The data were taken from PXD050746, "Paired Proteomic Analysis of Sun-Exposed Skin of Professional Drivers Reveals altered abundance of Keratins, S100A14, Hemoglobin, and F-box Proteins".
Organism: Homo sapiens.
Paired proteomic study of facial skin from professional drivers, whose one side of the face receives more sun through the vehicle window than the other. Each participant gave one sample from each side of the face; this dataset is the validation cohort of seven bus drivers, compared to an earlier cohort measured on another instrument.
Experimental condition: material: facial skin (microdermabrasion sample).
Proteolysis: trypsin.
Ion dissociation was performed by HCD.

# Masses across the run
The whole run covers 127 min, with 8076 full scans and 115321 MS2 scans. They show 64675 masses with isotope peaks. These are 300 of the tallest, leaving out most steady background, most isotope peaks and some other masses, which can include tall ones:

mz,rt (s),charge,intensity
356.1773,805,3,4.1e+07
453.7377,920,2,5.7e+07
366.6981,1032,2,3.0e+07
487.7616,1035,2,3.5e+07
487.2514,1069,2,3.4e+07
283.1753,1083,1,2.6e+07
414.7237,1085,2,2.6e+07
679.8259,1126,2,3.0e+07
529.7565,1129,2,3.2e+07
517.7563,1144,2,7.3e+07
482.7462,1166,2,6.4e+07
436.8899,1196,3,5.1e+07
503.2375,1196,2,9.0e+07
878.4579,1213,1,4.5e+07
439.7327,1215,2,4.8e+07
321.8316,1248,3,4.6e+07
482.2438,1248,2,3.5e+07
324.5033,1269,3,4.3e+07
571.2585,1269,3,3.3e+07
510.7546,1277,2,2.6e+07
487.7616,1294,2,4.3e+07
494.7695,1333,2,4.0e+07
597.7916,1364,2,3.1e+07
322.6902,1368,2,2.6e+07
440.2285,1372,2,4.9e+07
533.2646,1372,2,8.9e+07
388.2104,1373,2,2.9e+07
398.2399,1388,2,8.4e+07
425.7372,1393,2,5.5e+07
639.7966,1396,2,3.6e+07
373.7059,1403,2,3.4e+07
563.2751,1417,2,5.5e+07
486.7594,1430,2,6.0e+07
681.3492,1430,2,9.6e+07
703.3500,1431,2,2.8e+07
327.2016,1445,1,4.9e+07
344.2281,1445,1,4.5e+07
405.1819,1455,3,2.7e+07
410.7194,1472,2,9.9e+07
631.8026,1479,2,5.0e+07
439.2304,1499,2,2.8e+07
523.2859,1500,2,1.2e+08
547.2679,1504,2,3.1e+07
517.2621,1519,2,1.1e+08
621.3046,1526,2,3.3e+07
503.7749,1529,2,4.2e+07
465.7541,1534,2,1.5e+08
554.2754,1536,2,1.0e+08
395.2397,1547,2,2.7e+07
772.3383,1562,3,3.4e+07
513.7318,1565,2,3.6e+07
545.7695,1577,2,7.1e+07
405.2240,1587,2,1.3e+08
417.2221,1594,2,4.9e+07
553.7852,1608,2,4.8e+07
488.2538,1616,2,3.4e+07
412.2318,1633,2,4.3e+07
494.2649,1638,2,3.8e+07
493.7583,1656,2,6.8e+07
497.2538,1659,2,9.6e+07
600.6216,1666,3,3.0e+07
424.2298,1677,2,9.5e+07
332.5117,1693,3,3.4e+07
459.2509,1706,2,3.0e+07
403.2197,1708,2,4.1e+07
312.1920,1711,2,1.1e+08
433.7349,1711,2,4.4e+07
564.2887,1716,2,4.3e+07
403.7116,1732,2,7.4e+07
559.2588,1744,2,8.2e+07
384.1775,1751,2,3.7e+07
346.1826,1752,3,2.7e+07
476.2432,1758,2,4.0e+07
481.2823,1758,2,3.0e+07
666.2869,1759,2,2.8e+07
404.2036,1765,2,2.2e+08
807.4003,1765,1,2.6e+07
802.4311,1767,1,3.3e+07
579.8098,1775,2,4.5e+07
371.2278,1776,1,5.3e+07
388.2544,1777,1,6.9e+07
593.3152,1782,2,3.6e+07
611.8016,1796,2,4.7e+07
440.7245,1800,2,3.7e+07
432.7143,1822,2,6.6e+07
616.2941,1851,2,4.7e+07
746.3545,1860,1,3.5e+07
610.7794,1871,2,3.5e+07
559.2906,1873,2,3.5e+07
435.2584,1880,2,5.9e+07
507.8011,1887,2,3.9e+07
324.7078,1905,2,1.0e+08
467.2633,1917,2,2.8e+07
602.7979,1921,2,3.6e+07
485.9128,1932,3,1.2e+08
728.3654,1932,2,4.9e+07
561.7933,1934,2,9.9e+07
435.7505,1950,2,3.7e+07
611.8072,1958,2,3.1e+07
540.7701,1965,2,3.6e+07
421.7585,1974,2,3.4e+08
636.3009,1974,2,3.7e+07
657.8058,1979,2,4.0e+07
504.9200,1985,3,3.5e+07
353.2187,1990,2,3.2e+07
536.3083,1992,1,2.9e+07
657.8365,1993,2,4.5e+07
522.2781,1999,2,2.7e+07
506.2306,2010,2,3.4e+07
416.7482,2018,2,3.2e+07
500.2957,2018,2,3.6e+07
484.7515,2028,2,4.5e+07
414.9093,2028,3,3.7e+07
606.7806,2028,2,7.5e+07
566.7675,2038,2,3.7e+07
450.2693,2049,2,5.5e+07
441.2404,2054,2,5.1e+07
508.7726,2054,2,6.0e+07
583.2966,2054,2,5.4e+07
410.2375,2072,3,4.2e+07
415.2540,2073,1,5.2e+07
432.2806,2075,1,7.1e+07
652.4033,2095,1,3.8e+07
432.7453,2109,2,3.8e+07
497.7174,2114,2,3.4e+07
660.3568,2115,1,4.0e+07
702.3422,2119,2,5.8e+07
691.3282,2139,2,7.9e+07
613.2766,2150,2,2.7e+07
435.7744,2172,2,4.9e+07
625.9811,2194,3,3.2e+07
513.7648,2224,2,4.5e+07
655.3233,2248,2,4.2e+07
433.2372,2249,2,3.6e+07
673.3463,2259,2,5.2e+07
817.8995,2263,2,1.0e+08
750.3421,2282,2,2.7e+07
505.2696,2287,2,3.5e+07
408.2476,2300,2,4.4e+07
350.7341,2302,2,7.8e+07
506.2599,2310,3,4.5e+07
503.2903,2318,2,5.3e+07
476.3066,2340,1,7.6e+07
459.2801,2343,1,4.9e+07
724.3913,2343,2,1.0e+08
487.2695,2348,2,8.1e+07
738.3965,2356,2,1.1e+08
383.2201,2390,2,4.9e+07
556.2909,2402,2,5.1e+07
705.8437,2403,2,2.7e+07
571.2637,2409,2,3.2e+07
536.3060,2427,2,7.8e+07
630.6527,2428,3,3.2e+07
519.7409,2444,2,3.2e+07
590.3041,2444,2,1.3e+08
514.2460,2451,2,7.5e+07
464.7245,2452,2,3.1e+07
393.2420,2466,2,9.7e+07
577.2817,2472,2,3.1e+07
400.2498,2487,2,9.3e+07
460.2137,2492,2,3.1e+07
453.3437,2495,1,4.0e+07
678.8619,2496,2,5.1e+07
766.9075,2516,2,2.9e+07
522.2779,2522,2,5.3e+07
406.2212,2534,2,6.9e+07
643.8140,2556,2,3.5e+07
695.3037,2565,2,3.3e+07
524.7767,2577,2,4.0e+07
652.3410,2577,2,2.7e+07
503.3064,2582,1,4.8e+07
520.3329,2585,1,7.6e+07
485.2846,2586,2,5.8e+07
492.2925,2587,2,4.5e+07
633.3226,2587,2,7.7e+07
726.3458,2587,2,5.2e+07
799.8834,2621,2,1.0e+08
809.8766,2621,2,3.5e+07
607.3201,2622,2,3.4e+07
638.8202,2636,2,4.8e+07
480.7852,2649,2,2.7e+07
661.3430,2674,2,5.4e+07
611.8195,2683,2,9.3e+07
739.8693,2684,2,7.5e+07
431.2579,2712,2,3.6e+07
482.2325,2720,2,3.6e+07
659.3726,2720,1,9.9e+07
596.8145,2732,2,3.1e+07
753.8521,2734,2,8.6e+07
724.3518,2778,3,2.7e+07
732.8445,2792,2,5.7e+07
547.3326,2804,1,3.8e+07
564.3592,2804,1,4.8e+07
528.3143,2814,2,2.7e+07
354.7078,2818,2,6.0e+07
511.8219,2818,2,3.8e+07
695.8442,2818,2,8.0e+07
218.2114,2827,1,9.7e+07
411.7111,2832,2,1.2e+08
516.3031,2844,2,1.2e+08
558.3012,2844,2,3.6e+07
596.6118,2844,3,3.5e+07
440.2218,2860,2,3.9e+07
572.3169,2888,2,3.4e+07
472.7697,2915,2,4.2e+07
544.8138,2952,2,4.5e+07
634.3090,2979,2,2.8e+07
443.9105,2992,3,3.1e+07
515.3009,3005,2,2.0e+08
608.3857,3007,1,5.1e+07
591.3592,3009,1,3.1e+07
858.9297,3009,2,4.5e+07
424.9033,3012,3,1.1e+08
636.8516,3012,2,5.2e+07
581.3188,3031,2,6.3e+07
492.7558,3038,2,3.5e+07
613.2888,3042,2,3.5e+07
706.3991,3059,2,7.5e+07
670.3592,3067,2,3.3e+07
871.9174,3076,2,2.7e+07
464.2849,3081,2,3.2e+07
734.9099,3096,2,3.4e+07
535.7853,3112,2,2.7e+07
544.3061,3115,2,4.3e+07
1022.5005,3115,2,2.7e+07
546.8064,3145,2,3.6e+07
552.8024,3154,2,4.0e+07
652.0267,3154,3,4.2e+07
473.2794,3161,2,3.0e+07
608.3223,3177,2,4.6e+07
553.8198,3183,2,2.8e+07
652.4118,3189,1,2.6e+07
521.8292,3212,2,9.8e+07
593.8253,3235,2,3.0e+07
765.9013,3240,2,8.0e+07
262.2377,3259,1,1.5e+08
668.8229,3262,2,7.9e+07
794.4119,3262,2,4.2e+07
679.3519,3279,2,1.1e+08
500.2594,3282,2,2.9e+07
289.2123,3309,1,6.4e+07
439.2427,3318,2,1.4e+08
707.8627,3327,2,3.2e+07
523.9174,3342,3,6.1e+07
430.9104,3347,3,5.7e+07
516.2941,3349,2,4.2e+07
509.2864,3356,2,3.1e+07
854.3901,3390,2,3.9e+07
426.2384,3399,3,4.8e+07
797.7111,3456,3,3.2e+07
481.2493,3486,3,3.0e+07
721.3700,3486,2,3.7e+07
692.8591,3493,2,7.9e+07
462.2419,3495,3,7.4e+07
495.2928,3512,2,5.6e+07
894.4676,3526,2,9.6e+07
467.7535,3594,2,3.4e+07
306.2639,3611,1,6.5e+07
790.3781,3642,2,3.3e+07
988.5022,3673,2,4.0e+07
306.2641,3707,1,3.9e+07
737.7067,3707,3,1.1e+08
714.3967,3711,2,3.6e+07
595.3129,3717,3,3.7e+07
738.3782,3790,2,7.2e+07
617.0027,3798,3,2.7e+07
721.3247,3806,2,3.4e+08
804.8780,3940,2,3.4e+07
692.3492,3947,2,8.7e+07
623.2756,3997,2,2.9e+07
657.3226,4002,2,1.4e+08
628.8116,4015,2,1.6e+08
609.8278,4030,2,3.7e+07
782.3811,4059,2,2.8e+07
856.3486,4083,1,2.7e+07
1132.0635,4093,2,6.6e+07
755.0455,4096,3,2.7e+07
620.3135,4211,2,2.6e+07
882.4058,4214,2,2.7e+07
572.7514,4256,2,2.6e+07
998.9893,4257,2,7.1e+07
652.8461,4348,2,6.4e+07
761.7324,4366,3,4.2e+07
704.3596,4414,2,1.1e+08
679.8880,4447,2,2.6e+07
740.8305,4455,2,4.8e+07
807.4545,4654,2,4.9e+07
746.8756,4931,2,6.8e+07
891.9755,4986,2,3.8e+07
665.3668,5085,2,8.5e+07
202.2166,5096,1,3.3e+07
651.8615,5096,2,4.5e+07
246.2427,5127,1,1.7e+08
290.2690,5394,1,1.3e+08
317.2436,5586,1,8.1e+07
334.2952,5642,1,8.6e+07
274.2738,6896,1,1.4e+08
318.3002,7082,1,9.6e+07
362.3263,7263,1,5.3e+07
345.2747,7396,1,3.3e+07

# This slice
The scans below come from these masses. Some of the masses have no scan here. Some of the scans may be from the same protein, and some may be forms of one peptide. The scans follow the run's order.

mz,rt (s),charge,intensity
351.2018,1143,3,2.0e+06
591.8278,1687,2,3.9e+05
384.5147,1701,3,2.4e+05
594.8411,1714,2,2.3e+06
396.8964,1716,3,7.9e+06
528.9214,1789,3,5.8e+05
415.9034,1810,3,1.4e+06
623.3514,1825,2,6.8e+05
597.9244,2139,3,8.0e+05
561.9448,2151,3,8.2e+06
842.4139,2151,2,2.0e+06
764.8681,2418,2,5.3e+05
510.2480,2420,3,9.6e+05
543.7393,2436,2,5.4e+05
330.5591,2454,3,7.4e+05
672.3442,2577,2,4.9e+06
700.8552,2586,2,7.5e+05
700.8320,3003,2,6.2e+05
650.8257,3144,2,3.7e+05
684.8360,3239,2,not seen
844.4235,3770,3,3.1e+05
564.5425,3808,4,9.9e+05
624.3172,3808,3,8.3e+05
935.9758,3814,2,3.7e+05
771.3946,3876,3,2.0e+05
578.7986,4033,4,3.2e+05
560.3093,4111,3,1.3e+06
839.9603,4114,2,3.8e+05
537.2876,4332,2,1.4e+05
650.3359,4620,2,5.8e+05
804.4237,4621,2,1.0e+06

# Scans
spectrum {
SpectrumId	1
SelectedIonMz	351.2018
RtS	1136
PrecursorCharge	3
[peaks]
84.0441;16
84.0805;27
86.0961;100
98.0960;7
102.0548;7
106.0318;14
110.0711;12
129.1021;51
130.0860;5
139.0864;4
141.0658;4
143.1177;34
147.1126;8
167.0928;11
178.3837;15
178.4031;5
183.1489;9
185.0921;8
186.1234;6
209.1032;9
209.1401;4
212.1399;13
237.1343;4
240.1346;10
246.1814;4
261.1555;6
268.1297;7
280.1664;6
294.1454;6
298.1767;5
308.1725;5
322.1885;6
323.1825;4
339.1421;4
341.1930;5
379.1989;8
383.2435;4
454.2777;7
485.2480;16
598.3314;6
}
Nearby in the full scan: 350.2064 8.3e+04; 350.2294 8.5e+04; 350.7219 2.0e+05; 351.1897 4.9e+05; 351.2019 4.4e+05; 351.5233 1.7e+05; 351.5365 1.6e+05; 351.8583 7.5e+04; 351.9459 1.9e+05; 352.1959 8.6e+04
Top hit: VPGAQPGALGGK (25%)
From: Polycystin-1-like protein 1 (PKD1L1, Q8TDX9), if the peptide is right
Fragment annotation: imm Q-NH3 (84.0441), imm K-NH3 (84.0805), imm L/I (86.0961), y1-H2O (129.1021), y1-NH3 (130.0860), y1 (147.1126), y2-H2O (186.1234), y3 (261.1555)

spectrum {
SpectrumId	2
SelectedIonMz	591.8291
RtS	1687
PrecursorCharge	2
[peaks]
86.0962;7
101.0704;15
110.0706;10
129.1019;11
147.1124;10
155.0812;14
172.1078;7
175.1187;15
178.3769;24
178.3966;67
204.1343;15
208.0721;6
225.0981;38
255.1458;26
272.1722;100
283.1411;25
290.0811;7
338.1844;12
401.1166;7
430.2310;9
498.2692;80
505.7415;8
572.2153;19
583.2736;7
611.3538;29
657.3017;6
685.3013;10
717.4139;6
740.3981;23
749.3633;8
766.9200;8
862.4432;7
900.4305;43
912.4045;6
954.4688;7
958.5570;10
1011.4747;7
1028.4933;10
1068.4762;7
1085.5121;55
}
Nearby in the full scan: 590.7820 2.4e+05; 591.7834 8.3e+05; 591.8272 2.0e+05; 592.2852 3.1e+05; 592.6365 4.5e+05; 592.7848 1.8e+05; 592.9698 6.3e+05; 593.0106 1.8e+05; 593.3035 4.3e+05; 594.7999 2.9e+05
Top hit: SHLQAETLVGK (99%)
From: Desmocollin-1 (DSC1, Q08554)
Fragment annotation: imm L/I (86.0962), imm Q (101.0704), imm H (110.0706), y1-H2O (129.1019), y1 (147.1124), y2 (204.1343), b2 (225.0981), b3 (338.1844), y7 (717.4139), b7-H2O (749.3633), b8-H2O (862.4432), y9 (958.5570)

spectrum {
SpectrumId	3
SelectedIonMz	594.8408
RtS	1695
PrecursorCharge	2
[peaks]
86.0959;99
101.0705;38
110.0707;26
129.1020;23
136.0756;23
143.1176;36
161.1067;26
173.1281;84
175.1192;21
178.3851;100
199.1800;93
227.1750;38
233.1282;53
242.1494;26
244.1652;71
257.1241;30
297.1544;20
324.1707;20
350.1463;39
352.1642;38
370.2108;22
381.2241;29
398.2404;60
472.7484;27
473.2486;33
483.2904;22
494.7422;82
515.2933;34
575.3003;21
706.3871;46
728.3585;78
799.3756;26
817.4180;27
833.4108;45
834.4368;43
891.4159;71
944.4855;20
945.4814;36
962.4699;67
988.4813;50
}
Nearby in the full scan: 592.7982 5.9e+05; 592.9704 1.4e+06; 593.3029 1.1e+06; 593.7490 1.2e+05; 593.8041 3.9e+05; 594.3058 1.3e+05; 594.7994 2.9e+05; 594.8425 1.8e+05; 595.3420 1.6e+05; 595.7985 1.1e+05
Top hit: ILQQIPDHPK (99%)
From: Desmocollin-1 (DSC1, Q08554)
Fragment annotation: imm L/I (86.0959), imm Q (101.0705), imm H (110.0707), y1-H2O (129.1020), a2 (199.1800), b2 (227.1750), y2 (244.1652), y5²⁺ (297.1544), int. PDH (350.1463), int. LQQ (370.2108), y3 (381.2241), y8-H2O²⁺ (472.7484), b4 (483.2904), y6 (706.3871), y7-NH3 (817.4180), y8-H2O (944.4855), y8-NH3 (945.4814)

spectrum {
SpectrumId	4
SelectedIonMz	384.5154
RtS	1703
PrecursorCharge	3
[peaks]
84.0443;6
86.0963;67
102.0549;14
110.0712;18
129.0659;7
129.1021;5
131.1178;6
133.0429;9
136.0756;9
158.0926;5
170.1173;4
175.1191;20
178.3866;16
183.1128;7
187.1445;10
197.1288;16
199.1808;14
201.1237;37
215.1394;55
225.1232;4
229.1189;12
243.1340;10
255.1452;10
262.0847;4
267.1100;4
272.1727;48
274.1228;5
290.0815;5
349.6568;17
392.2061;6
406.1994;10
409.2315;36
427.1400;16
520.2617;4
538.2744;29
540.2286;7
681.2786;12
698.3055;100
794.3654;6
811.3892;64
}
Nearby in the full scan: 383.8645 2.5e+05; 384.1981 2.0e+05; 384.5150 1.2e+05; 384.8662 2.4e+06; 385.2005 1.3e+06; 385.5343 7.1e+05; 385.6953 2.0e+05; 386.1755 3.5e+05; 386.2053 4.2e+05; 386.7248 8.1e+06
Top hit: no peptide assigned

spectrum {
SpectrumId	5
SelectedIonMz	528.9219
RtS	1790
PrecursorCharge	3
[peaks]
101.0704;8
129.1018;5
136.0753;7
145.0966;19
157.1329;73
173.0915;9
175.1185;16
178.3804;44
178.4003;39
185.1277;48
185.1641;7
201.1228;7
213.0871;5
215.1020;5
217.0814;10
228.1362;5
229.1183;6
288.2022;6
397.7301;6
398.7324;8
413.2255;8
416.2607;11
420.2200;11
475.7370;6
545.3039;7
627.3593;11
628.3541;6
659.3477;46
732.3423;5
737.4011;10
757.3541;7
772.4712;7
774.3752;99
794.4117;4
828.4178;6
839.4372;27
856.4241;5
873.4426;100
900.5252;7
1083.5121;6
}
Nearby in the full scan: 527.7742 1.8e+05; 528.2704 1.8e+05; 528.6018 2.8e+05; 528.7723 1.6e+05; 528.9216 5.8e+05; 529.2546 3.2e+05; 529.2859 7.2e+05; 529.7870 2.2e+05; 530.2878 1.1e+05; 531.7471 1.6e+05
Top hit: TATDLDEPDTLHTR (85%)
From: Desmocollin-1 (DSC1, Q08554)
Fragment annotation: a2 (145.0966), b2 (173.0915), y1 (175.1185), y3 (413.2255), y7²⁺ (420.2200), y8-H2O²⁺ (475.7370), y5 (627.3593), y7 (839.4372), y9 (1083.5121)

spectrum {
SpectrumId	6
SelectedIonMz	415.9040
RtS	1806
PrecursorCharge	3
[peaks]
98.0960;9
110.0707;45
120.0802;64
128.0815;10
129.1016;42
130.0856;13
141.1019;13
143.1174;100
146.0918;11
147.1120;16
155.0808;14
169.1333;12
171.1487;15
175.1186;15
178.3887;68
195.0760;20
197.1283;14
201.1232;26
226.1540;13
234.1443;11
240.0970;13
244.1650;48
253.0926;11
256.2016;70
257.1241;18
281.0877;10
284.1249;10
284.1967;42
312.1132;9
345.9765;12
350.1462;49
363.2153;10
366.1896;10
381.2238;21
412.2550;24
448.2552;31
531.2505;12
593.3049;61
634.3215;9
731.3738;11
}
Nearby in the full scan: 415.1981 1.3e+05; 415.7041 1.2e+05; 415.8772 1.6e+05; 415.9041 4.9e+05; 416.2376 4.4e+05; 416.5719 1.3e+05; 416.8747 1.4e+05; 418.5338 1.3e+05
Against scan 3, this peptide measures about 57.02 Da heavier. Shared peaks include scan 3's y2 and y3. Moved by the same mass: scan 3's b2 to 284.1967.
Top hit: [Carbamidomethyl]-ILQQIPDHPK (70%)
From: Desmocollin-1 (DSC1, Q08554), if the peptide is right
Fragment annotation: imm H (110.0707), y1-H2O (129.1016), y1-NH3 (130.0856), a1 (143.1174), y1 (147.1120), y2-H2O (226.1540), y2 (244.1650), int. DH (253.0926), a2 (256.2016), int. QQ (257.1241), b2 (284.1967), int. PDH (350.1462), y3-H2O (363.2153), y3 (381.2238), b3 (412.2550), y5 (593.3049)

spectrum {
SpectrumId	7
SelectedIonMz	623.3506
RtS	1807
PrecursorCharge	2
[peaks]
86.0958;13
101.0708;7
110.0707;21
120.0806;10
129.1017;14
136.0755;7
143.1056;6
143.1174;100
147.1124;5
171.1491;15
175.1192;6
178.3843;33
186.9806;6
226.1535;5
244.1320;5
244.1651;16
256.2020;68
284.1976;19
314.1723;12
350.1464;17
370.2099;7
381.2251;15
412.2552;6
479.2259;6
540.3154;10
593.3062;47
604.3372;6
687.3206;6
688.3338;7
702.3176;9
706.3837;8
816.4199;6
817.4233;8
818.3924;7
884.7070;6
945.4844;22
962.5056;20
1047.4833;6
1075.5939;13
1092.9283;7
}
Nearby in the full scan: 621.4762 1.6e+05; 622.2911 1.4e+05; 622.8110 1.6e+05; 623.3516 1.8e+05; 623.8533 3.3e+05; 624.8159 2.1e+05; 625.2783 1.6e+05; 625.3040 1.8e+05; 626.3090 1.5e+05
Relative to scan 3, this peptide measures about 57.02 Da heavier. Recurring here: scan 3's y2, y3 and y6. Moved by the same mass: scan 3's b2 to 284.1976, b4 to 540.3154.
Top hit: [Carbamidomethyl]-ILQQIPDHPK (85%)
From: Desmocollin-1 (DSC1, Q08554)
Fragment annotation: imm L/I (86.0958), imm Q (101.0708), imm H (110.0707), y1-H2O (129.1017), a1 (143.1174), y1 (147.1124), y2-H2O (226.1535), y2 (244.1651), a2 (256.2020), b2 (284.1976), int. PDH (350.1464), int. LQQ (370.2099), y3 (381.2251), b3 (412.2552), y4-NH3 (479.2259), b4 (540.3154), y5 (593.3062), y6 (706.3837), y7-NH3 (817.4233), y8-NH3 (945.4844), y8 (962.5056), y9 (1075.5939)

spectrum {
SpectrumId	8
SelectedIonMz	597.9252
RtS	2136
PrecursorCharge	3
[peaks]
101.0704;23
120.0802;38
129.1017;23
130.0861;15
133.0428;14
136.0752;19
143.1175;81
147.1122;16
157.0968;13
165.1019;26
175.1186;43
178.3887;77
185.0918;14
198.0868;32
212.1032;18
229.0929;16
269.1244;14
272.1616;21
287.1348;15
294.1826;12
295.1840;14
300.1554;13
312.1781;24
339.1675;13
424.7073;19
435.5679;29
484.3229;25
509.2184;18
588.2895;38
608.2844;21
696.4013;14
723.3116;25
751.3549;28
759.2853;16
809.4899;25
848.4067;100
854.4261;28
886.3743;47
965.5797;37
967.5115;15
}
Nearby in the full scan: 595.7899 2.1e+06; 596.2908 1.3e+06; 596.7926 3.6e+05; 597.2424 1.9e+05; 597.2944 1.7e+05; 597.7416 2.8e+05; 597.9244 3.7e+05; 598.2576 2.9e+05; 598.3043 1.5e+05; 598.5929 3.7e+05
Top hit: [Carbamidomethyl]-IEDDNDNAPYFEHR (60%); alternatively IE[Carbamidomethyl]DDNDNAPYFEHR (10%)
Same sequence; the site is what is uncertain.
From: Desmocollin-1 (DSC1, Q08554), if the peptide is right
Fragment annotation (best match): imm F (120.0802), imm Y (136.0752), a1 (143.1175), y1 (175.1186), a2 (272.1616), b2 (300.1554), y2 (312.1781), y6²⁺ (424.7073), y4 (588.2895), y5 (751.3549), b6 (759.2853), y6 (848.4067)

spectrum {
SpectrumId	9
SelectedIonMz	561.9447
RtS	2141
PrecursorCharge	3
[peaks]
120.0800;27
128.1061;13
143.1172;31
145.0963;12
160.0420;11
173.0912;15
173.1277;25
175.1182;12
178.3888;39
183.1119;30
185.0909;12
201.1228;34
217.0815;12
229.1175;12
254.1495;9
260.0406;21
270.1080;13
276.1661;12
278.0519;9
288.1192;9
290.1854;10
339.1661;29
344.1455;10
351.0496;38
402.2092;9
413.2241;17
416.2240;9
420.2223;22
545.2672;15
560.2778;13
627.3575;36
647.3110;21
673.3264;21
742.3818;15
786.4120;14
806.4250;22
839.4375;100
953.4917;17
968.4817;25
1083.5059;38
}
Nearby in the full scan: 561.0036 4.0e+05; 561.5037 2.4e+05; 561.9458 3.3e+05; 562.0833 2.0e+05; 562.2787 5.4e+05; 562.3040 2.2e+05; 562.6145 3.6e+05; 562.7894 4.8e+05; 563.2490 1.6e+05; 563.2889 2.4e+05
Against scan 5, this peptide measures about 99.07 Da heavier. Recurring here: that scan's y1, y3, y5, y7, y7²⁺ and y9.
Top hit: VTATDLDEPDTLHTR (99%)
From: Desmocollin-1 (DSC1, Q08554)
Fragment annotation: int. TA-CO (145.0963), int. TA (173.0912), a2 (173.1277), y1 (175.1182), b2-H2O (183.1119), b2 (201.1228), int. TD (217.0815), int. DL (229.1175), b3-H2O (254.1495), int. ATD-H2O (270.1080), y2 (276.1661), int. ATD (288.1192), int. DLD (344.1455), y3 (413.2241), y7²⁺ (420.2223), y5 (627.3575), y11-H2O²⁺ (647.3110), y6 (742.3818), y7 (839.4375), y8 (968.4817), y9 (1083.5059)

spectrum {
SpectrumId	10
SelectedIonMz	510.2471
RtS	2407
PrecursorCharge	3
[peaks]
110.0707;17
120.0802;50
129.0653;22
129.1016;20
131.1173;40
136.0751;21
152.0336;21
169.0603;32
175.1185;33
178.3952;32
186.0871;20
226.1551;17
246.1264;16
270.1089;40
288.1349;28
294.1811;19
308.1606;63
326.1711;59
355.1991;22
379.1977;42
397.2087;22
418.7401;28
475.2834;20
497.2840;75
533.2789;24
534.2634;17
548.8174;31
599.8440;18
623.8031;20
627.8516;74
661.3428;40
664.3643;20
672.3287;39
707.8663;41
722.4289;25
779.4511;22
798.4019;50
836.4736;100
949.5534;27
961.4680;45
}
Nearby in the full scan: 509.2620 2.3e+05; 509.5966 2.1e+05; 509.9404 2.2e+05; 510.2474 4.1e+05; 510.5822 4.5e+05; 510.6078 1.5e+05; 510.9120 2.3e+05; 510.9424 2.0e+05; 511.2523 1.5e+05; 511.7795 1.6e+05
Top hit: GQPGDIYHQTWAR (99%)
From: Lysosomal acid glucosylceramidase (GBA1, P04062)
Fragment annotation: imm H (110.0707), imm Y (136.0751), b2-NH3 (169.0603), y1 (175.1185), b2 (186.0871), int. PGD (270.1089), y4 (533.2789), y10²⁺ (623.8031), y5 (661.3428), y11²⁺ (672.3287), y6 (798.4019), y7 (961.4680)
Probably co-isolated: LC[Carbamidomethyl]GTFLGGPKPPQR/3 at m/z 509.94, with y4 (497.2840), y6 (722.4289), y7 (779.4511), y8 (836.4736), y9 (949.5534)

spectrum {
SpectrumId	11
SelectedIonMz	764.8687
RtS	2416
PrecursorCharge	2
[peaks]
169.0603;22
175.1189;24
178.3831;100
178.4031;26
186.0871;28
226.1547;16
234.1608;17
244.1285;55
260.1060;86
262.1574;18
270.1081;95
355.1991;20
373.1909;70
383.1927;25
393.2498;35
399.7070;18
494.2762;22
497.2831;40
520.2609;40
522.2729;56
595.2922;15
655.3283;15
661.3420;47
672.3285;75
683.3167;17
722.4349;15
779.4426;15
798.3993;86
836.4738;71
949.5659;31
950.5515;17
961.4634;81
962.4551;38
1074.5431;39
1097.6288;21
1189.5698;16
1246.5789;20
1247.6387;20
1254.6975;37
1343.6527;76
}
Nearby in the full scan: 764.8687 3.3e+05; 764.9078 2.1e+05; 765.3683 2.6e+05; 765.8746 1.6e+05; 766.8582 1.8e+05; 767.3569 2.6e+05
The same neutral mass as scan 10, in a different charge state and at about the same time. Recurring here: scan 10's b2, y1, y5, y6, y7 and y11²⁺.
Top hit: GQPGDIYHQTWAR (99%)
From: Lysosomal acid glucosylceramidase (GBA1, P04062)
Fragment annotation: b2-NH3 (169.0603), y1 (175.1189), b2 (186.0871), int. PGD (270.1081), int. PGDI (383.1927), y6²⁺ (399.7070), y9²⁺ (595.2922), y5 (661.3420), y11²⁺ (672.3285), int. PGDIYH (683.3167), y6 (798.3993), y7 (961.4634), y8 (1074.5431), y9 (1189.5698), y11 (1343.6527)

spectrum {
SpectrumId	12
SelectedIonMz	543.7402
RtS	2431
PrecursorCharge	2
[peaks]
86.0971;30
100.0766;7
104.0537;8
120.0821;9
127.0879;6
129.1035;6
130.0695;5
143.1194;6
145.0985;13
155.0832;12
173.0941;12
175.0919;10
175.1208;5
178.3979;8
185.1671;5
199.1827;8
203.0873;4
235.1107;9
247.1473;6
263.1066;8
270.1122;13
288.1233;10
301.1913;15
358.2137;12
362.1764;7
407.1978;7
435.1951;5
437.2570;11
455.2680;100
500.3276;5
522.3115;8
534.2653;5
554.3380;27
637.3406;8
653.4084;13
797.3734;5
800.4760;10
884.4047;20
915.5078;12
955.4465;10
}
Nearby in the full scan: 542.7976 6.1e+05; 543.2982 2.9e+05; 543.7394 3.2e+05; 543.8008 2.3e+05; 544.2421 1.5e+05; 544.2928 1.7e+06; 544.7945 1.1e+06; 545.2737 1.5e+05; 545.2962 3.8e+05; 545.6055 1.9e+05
Top hit: MASC[Carbamidomethyl]DFSIR (99%)
From: Lysosomal acid glucosylceramidase (GBA1, P04062)
Fragment annotation: imm L/I (86.0971), imm M (104.0537), imm F (120.0821), a2 (175.0919), y1 (175.1208), b2 (203.0873), y3-NH3 (358.2137), y4 (522.3115), y5 (637.3406), y6 (797.3734), y7 (884.4047), y8 (955.4465)
Probably co-isolated: ATDFVVPGPGK/2 at m/z 544.29, with b2 (173.0941), b3 (288.1233), y3 (301.1913), b4 (435.1951), y5 (455.2680), b5 (534.2653), y6 (554.3380), y7 (653.4084), y8 (800.4760), y9 (915.5078)

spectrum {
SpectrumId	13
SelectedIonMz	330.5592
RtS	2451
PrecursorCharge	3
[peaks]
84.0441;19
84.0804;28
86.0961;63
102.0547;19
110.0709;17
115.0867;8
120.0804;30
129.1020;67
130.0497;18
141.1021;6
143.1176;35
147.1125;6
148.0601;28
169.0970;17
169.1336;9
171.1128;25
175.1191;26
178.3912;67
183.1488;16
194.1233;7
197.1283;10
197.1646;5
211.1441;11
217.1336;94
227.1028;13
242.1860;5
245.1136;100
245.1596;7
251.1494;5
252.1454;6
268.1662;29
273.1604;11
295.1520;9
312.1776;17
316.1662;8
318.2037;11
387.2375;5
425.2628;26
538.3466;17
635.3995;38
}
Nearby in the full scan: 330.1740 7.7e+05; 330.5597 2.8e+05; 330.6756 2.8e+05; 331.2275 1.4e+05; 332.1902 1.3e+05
Top hit: LKIPLIHR (99%)
From: Lysosomal acid glucosylceramidase (GBA1, P04062)
Fragment annotation: imm K-NH3 (84.0804), imm L/I (86.0961), imm H (110.0709), b3-H2O²⁺ (169.1336), y1 (175.1191), b2 (242.1860), y2-NH3 (295.1520), y2 (312.1776), y5²⁺ (318.2037), y3 (425.2628), y4 (538.3466), y5 (635.3995)

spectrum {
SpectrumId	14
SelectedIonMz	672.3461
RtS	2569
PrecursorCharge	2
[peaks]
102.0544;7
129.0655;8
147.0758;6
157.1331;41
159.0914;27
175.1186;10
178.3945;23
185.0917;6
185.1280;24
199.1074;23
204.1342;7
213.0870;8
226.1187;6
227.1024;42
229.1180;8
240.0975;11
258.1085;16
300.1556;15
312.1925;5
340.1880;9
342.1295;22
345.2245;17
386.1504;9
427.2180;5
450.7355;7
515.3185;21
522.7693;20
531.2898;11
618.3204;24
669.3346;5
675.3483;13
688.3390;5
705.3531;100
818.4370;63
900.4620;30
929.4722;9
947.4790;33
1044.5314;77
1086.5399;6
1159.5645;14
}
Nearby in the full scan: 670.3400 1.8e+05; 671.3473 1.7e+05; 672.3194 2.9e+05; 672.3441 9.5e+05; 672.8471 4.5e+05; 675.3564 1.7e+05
Top hit: ALDPEISSGEGLR (99%)
From: Desmocollin-1 (DSC1, Q08554)
Fragment annotation: imm E (102.0544), a2 (157.1331), y1 (175.1186), int. DP-CO (185.0917), b2 (185.1280), int. PE-CO (199.1074), int. DP (213.0870), int. PE (227.1024), int. LD (229.1180), b3 (300.1556), int. PEI (340.1880), int. DPE (342.1295), y3 (345.2245), int. PEIS (427.2180), y10²⁺ (522.7693), y5 (531.2898), y6 (618.3204), y7 (705.3531), y8 (818.4370), y9-H2O (929.4722), y9 (947.4790), y10 (1044.5314), y11 (1159.5645)

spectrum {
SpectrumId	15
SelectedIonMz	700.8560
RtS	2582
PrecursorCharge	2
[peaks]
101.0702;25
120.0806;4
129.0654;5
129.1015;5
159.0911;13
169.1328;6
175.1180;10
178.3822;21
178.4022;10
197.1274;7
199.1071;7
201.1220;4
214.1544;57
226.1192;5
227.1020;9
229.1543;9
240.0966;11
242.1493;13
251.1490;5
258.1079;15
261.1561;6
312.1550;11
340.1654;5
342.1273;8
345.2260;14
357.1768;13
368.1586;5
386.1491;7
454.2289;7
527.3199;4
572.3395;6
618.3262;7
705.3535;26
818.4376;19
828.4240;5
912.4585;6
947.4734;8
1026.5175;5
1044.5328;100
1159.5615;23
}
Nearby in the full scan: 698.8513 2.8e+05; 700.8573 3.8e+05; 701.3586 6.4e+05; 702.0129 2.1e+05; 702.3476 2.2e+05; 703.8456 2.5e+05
Against scan 14, this peptide measures about 57.02 Da heavier. Recurring here: scan 14's y1, y3, y6, y7, y8, y9, y10 and y11. Shifted by that mass: that scan's b2 to 242.1493, b3 to 357.1768.
Top hit: [Carbamidomethyl]-ALDPEISSGEGLR (85%)
From: Desmocollin-1 (DSC1, Q08554)
Fragment annotation: a1 (101.0702), b1 (129.0654), y1 (175.1180), int. PE-CO (199.1071), int. IS (201.1220), a2 (214.1544), int. PE (227.1020), b2 (242.1493), int. DPE (342.1273), y3 (345.2260), b3 (357.1768), b4 (454.2289), y6 (618.3262), y7 (705.3535), y8 (818.4376), y9 (947.4734), y10-H2O (1026.5175), y10 (1044.5328), y11 (1159.5615)

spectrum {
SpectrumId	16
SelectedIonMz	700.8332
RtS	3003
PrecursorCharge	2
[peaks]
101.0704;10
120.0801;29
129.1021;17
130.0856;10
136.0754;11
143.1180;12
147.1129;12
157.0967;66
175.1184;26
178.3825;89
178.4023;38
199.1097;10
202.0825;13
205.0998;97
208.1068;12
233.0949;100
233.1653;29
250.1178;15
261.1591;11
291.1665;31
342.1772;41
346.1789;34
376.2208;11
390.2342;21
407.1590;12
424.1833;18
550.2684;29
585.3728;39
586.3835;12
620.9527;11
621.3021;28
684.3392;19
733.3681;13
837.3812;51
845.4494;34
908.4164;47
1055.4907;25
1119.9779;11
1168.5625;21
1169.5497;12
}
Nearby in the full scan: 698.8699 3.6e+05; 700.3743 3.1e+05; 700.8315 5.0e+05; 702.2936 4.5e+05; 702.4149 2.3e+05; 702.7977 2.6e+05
Top hit: TMLFASEAC[Carbamidomethyl]VGSK (99%)
From: Lysosomal acid glucosylceramidase (GBA1, P04062)
Fragment annotation: imm F (120.0801), y1-H2O (129.1021), y1-NH3 (130.0856), y1 (147.1129), int. VG (157.0967), a2 (205.0998), b2 (233.0949), int. LF-CO (233.1653), int. LF (261.1591), y3 (291.1665), b3 (346.1789), y4 (390.2342), y5 (550.2684), y6 (621.3021), y8 (837.3812), y9 (908.4164), y10 (1055.4907), y11 (1168.5625)

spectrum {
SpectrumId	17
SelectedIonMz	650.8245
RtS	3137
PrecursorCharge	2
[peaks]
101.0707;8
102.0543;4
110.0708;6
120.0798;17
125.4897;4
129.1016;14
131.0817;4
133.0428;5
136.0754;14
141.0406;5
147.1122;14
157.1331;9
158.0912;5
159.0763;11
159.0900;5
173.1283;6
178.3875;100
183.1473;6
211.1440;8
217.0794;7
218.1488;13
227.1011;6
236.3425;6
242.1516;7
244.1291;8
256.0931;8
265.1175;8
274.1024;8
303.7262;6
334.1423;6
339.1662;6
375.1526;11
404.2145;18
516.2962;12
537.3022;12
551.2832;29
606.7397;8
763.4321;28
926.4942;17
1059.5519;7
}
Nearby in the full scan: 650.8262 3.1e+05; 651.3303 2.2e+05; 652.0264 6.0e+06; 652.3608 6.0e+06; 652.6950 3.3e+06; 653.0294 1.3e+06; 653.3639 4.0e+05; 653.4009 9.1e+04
Top hit: ASDTYIVFGEAK (99%)
From: Nascent polypeptide-associated complex subunit alpha (NACA, Q13765)
Fragment annotation: imm E (102.0543), imm F (120.0798), y1-H2O (129.1016), a2 (131.0817), imm Y (136.0754), y1 (147.1122), b2 (159.0763), int. DT (217.0794), y2 (218.1488), b3-H2O (256.0931), int. TY (265.1175), b3 (274.1024), b4 (375.1526), y4 (404.2145), y5 (551.2832), y7 (763.4321), y8 (926.4942)

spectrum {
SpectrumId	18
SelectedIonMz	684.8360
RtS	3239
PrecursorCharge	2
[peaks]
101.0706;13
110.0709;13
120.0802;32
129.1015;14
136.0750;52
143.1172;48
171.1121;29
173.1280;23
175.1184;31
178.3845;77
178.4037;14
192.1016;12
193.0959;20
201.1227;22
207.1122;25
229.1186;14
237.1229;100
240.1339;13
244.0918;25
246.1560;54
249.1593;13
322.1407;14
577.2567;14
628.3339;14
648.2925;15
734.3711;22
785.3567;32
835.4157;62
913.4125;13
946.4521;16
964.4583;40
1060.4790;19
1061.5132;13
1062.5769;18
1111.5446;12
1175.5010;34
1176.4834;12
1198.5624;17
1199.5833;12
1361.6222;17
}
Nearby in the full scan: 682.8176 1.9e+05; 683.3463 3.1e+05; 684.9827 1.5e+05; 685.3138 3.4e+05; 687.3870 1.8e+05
Top hit: GLSFETTEESLR (99%)
From: Heterogeneous nuclear ribonucleoproteins A2/B1 (HNRNPA2B1, P22626)
Fragment annotation: imm F (120.0802), a2 (143.1172), b2 (171.1121), y1 (175.1184), b3-H2O (240.1339), y6 (734.3711), y7 (835.4157), y8-H2O (946.4521), y8 (964.4583), y9 (1111.5446), y10 (1198.5624)

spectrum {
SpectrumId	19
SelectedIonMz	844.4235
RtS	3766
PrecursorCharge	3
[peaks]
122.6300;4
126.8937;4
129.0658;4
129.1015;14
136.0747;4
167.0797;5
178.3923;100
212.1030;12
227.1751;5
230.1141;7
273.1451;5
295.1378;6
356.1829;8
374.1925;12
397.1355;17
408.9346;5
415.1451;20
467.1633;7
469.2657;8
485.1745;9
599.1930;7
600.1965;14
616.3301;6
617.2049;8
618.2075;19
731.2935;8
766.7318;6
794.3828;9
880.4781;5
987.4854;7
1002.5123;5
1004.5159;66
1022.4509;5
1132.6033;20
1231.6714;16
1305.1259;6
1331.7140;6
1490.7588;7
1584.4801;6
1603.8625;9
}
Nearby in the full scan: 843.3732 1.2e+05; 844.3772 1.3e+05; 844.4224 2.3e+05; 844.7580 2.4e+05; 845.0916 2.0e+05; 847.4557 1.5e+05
Top hit: TDPNTNEGVLC[Carbamidomethyl]VVKPLNYEVNR (90%)
From: Desmocollin-1 (DSC1, Q08554)
Fragment annotation: imm Y (136.0747), y6 (794.3828), y15²⁺ (880.4781), y8-NH3 (987.4854), y8 (1004.5159), y9 (1132.6033), y10 (1231.6714), y12 (1490.7588), y13 (1603.8625)

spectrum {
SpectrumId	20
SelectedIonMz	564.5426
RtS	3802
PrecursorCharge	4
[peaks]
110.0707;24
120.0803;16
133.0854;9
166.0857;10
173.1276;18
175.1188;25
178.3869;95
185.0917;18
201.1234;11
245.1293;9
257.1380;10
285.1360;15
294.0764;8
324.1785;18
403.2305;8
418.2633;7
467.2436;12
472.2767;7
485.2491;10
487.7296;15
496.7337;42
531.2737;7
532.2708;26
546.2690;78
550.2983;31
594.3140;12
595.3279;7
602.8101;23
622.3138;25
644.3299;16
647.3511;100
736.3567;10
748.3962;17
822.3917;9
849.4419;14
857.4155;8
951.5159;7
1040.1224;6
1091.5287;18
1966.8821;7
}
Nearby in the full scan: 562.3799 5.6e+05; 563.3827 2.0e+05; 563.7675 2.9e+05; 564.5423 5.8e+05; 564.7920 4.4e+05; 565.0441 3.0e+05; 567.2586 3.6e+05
Top hit: HFSIHPDTGVITTTTPFLDR (99%)
From: Desmocollin-1 (DSC1, Q08554)
Fragment annotation: imm H (110.0707), imm F (120.0803), int. SI-CO (173.1276), y1 (175.1188), int. SI (201.1234), int. PF (245.1293), a2 (257.1380), b2 (285.1360), y5²⁺ (324.1785), y3 (403.2305), b4-H2O (467.2436), b4 (485.2491), b9-H2O²⁺ (487.7296), b9²⁺ (496.7337), b10²⁺ (546.2690), y4 (550.2983), a5 (594.3140), b11²⁺ (602.8101), b5 (622.3138), b12-H2O²⁺ (644.3299), y5 (647.3511), y6 (748.3962), y7 (849.4419), b10 (1091.5287)

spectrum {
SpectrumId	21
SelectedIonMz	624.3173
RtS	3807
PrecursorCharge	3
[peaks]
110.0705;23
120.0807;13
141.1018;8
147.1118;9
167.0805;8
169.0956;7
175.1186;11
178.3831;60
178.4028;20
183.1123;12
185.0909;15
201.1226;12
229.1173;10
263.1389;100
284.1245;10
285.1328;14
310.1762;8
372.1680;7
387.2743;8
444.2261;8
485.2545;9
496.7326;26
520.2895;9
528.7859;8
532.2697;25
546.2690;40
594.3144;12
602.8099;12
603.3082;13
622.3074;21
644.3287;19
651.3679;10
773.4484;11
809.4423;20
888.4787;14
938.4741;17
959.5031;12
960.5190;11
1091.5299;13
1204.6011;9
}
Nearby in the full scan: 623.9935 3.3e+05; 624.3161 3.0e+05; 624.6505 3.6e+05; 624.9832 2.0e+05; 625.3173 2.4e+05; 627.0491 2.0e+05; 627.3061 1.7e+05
Against scan 20, the neutral mass is about 384.21 Da lighter. The two peak together, so the shorter may have broken off the longer in the ion source. The peaks in common include that scan's b2, b4, b5, b9²⁺, b10, b10²⁺ and b11²⁺. Moved by the same mass: that scan's y5 to 263.1389 (y2 here).
Top hit: HFSIHPDTGVITTTTPF (99%)
From: Desmocollin-1 (DSC1, Q08554)
Fragment annotation: imm H (110.0705), imm F (120.0807), int. SI-H2O (183.1123), int. SI (201.1226), y2 (263.1389), b2 (285.1328), b3 (372.1680), b4 (485.2545), b9²⁺ (496.7326), b10²⁺ (546.2690), a5 (594.3144), b11²⁺ (602.8099), b11²⁺ iso1 (603.3082), b5 (622.3074), b12-H2O²⁺ (644.3287), b10 (1091.5299), b11 (1204.6011)

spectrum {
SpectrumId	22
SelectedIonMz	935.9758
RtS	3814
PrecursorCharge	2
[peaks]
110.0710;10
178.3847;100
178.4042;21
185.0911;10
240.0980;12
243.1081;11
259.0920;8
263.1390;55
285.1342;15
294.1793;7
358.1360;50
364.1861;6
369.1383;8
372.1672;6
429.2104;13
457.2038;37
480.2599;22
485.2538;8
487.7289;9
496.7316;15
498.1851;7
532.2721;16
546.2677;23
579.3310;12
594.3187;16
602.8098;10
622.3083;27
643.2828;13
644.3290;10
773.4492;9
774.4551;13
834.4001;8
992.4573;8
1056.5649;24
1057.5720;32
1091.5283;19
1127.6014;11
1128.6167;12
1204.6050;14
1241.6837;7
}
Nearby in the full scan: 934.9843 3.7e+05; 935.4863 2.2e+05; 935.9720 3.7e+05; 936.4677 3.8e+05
The same neutral mass as scan 21, in a different charge state and at about the same time. Recurring here: scan 21's b4, b5, b9²⁺, b10, b10²⁺, b11, b11²⁺ and y2.
Top hit: HFSIHPDTGVITTTTPF (90%)
From: Desmocollin-1 (DSC1, Q08554)
Fragment annotation: imm H (110.0710), y2 (263.1390), b2 (285.1342), y3 (364.1861), b3 (372.1672), b4 (485.2538), b9-H2O²⁺ (487.7289), b9²⁺ (496.7316), b10²⁺ (546.2677), a5 (594.3187), b11²⁺ (602.8098), b5 (622.3083), b12-H2O²⁺ (644.3290), b9 (992.4573), b10 (1091.5283), b11 (1204.6050)

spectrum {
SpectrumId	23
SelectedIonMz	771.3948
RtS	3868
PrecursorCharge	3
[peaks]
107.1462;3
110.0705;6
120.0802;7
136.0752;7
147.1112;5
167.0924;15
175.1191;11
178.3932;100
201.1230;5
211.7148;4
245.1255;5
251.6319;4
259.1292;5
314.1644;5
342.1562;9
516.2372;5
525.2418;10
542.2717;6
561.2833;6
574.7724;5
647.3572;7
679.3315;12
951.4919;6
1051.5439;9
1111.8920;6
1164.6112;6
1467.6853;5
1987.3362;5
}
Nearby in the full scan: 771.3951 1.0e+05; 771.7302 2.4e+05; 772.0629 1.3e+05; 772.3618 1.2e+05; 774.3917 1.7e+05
Top hit: [Carbamidomethyl]-HFSIHPDTGVITTTTPFLDR (30%); alternatively H[Carbamidomethyl]FSIHPDTGVITTTTPFLDR (10%)
Same sequence; the site is what is uncertain.
From: Desmocollin-1 (DSC1, Q08554), if the peptide is right
Fragment annotation (best match): imm H (110.0705), imm F (120.0802), a1 (167.0924), y1 (175.1191), int. SI (201.1230), a2 (314.1644), b2 (342.1562), b9-H2O²⁺ (516.2372), b9²⁺ (525.2418), b4 (542.2717), b10²⁺ (574.7724), y5 (647.3572), b5 (679.3315), y9 (1051.5439)

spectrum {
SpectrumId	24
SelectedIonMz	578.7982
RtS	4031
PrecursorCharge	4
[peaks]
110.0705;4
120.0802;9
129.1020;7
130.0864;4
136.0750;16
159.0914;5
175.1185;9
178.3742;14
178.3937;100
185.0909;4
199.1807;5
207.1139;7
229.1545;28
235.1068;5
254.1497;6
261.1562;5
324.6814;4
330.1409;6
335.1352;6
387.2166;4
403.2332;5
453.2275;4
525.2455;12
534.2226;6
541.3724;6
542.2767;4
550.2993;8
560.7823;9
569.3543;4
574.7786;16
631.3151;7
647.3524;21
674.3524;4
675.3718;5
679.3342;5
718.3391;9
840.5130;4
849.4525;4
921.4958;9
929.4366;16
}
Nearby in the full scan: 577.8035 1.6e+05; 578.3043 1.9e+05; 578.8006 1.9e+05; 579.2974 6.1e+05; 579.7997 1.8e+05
Relative to scan 20, this peptide measures about 57.02 Da heavier. Recurring here: that scan's y1, y3, y4, y5 and y7. Shifted by that mass, divided by the ion's charge: scan 20's b4 to 542.2767, b5 to 679.3342, b9²⁺ to 525.2455, b10²⁺ to 574.7786, b11²⁺ to 631.3151.
Top hit: [Carbamidomethyl]-HFSIHPDTGVITTTTPFLDR (55%); alternatively H[Carbamidomethyl]FSIHPDTGVITTTTPFLDR (15%)
Same sequence; the site is what is uncertain.
From: Desmocollin-1 (DSC1, Q08554), if the peptide is right
Fragment annotation (best match): imm H (110.0705), imm F (120.0802), y1 (175.1185), y3 (403.2332), b9²⁺ (525.2455), b4 (542.2767), y4 (550.2993), b10²⁺ (574.7786), b11²⁺ (631.3151), y5 (647.3524), b5 (679.3342), y7 (849.4525)

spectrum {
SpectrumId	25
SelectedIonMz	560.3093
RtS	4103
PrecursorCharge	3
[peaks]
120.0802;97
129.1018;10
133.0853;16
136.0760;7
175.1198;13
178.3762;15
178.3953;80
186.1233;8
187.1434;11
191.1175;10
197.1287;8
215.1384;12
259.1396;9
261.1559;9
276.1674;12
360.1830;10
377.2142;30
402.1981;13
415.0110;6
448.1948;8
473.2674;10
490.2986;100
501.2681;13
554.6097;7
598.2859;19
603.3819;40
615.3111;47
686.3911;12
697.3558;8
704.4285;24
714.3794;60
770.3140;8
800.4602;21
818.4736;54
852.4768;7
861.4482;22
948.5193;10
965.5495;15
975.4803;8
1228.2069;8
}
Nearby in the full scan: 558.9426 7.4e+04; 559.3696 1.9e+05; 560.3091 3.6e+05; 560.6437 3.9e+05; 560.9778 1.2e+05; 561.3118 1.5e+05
Top hit: KGTDVNVFNTILTTR (99%)
From: Annexin A1 (ANXA1, P04083)
Fragment annotation: imm F (120.0802), y1 (175.1198), b2 (186.1233), int. TI-CO (187.1434), int. TI-H2O (197.1287), int. TI (215.1384), y2-NH3 (259.1396), y2 (276.1674), y3 (377.2142), b4 (402.1981), y4-NH3 (473.2674), y4 (490.2986), b5 (501.2681), b6-NH3 (598.2859), y5 (603.3819), b6 (615.3111), b7-NH3 (697.3558), y6 (704.4285), b7 (714.3794), y7-H2O (800.4602), y7 (818.4736), b8 (861.4482), y8-NH3 (948.5193), y8 (965.5495), b9 (975.4803)

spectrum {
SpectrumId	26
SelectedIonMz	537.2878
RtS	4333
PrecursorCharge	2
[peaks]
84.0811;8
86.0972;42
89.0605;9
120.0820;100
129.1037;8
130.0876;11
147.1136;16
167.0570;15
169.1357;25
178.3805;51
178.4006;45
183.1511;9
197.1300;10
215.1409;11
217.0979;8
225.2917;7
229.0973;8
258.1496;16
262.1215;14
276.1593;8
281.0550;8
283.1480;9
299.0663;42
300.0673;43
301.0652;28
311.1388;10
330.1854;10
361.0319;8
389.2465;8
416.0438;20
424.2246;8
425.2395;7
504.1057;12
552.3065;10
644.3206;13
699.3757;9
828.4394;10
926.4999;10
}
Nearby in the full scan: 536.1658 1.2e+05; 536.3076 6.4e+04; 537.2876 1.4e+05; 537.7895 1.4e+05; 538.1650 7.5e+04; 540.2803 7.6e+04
Top hit: FNLFYIEK (99%)
From: Desmocollin-1 (DSC1, Q08554)
Fragment annotation: imm K-NH3 (84.0811), imm L/I (86.0972), imm F (120.0820), y1-H2O (129.1037), y1-NH3 (130.0876), y1 (147.1136), y2-H2O (258.1496), b2 (262.1215), y2 (276.1593), y3 (389.2465), int. LFY (424.2246), y4 (552.3065), y5 (699.3757), y7 (926.4999)

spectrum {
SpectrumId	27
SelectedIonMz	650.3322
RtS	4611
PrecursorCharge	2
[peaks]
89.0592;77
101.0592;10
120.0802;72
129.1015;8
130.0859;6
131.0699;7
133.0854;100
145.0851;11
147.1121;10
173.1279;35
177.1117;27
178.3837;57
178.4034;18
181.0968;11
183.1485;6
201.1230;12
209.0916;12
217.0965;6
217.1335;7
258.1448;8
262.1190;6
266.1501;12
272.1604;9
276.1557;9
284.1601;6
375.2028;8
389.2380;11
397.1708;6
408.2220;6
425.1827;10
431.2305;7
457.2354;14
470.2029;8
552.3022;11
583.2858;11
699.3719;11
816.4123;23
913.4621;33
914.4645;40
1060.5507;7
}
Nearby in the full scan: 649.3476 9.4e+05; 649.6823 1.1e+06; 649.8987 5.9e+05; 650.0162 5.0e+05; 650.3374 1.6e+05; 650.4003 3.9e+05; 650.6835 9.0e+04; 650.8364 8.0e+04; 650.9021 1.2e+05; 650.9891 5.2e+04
Against scan 26, the neutral mass is about 226.09 Da heavier. Shared peaks include that scan's y1, y2, y3, y4 and y5.
Top hit: EPFNLFYIEK (99%)
From: Desmocollin-1 (DSC1, Q08554)
Fragment annotation: imm F (120.0802), y1-H2O (129.1015), y1-NH3 (130.0859), y1 (147.1121), b2-H2O (209.0916), y2-H2O (258.1448), y2 (276.1557), int. FNL (375.2028), y3 (389.2380), b4-H2O (470.2029), y4 (552.3022), b5-H2O (583.2858), y5 (699.3719)

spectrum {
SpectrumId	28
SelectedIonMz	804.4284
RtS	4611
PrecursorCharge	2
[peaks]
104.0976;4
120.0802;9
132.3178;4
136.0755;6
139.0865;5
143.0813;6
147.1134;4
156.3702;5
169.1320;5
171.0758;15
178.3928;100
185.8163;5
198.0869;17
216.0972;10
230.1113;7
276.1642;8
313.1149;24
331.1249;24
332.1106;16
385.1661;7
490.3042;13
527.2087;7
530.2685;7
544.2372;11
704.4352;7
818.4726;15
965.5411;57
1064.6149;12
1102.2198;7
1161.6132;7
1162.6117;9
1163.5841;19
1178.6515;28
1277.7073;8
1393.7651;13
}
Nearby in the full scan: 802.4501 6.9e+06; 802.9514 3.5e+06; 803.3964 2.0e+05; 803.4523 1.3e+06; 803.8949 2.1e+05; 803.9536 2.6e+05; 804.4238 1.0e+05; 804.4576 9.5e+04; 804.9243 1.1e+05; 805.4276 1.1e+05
Top hit: [Carbamidomethyl]-GTDVNVFNTILTTR (35%)
From: Annexin A1 (ANXA1, P04083), if the peptide is right
Fragment annotation: imm F (120.0802), b2-H2O (198.0869), b2 (216.0972), y2 (276.1642), b3-H2O (313.1149), b3 (331.1249), y4 (490.3042), b5-NH3 (527.2087), b5 (544.2372), y6 (704.4352), y7 (818.4726), y8 (965.5411), y9 (1064.6149), y10-NH3 (1161.6132), y10-NH3 iso1 (1162.6117), y10 (1178.6515), y11 (1277.7073)

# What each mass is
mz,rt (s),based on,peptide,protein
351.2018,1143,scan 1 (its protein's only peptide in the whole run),VPGAQPGALGGK (only a guess),"PKD1L1, if the peptide is right (rests on one peptide)"
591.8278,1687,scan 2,SHLQAETLVGK,DSC1
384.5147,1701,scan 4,unknown,-
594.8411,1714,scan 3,ILQQIPDHPK,DSC1
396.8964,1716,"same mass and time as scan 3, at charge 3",ILQQIPDHPK,DSC1
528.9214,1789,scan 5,TATDLDEPDTLHTR,DSC1
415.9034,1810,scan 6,[Carbamidomethyl]-ILQQIPDHPK (uncertain),"DSC1, if the peptide is right"
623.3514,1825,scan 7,[Carbamidomethyl]-ILQQIPDHPK,DSC1
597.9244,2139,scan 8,[Carbamidomethyl]-IEDDNDNAPYFEHR (uncertain),"DSC1, if the peptide is right"
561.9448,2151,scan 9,VTATDLDEPDTLHTR,DSC1
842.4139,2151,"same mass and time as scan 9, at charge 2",VTATDLDEPDTLHTR,DSC1
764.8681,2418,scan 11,GQPGDIYHQTWAR,GBA1
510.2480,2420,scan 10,GQPGDIYHQTWAR,GBA1
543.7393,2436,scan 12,MASC[Carbamidomethyl]DFSIR,GBA1
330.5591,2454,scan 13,LKIPLIHR,GBA1
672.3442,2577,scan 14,ALDPEISSGEGLR,DSC1
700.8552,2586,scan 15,[Carbamidomethyl]-ALDPEISSGEGLR,DSC1
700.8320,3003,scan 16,TMLFASEAC[Carbamidomethyl]VGSK,GBA1
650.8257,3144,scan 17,ASDTYIVFGEAK,NACA
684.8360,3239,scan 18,GLSFETTEESLR,HNRNPA2B1
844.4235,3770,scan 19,TDPNTNEGVLC[Carbamidomethyl]VVKPLNYEVNR,DSC1
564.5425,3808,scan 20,HFSIHPDTGVITTTTPFLDR,DSC1
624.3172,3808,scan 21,HFSIHPDTGVITTTTPF,DSC1
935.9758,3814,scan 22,HFSIHPDTGVITTTTPF,DSC1
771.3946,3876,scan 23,[Carbamidomethyl]-HFSIHPDTGVITTTTPFLDR (only a guess),"DSC1, if the peptide is right"
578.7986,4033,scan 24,[Carbamidomethyl]-HFSIHPDTGVITTTTPFLDR (uncertain),"DSC1, if the peptide is right"
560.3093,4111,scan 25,KGTDVNVFNTILTTR,ANXA1
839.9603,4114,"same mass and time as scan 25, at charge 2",KGTDVNVFNTILTTR,ANXA1
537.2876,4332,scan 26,FNLFYIEK,DSC1
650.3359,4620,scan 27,EPFNLFYIEK,DSC1
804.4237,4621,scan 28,[Carbamidomethyl]-GTDVNVFNTILTTR (only a guess),"ANXA1, if the peptide is right"

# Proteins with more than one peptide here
- Scans 2, 3, 5, 7, 9, 14, 15, 19, 20, 21, 22, 26 and 27: 10 peptides of Desmocollin-1 (DSC1, Q08554). These scans cover residues 39-49, 180-189, 264-278, 283-312, 407-428 and 495-507 of its 894 residues. Scans 6, 8, 23 and 24 may belong here too.
- Scans 10, 11, 12, 13 and 16: 4 peptides of Lysosomal acid glucosylceramidase (GBA1, P04062). These scans cover residues 162-170, 195-202, 238-250 and 373-385 of its 536 residues.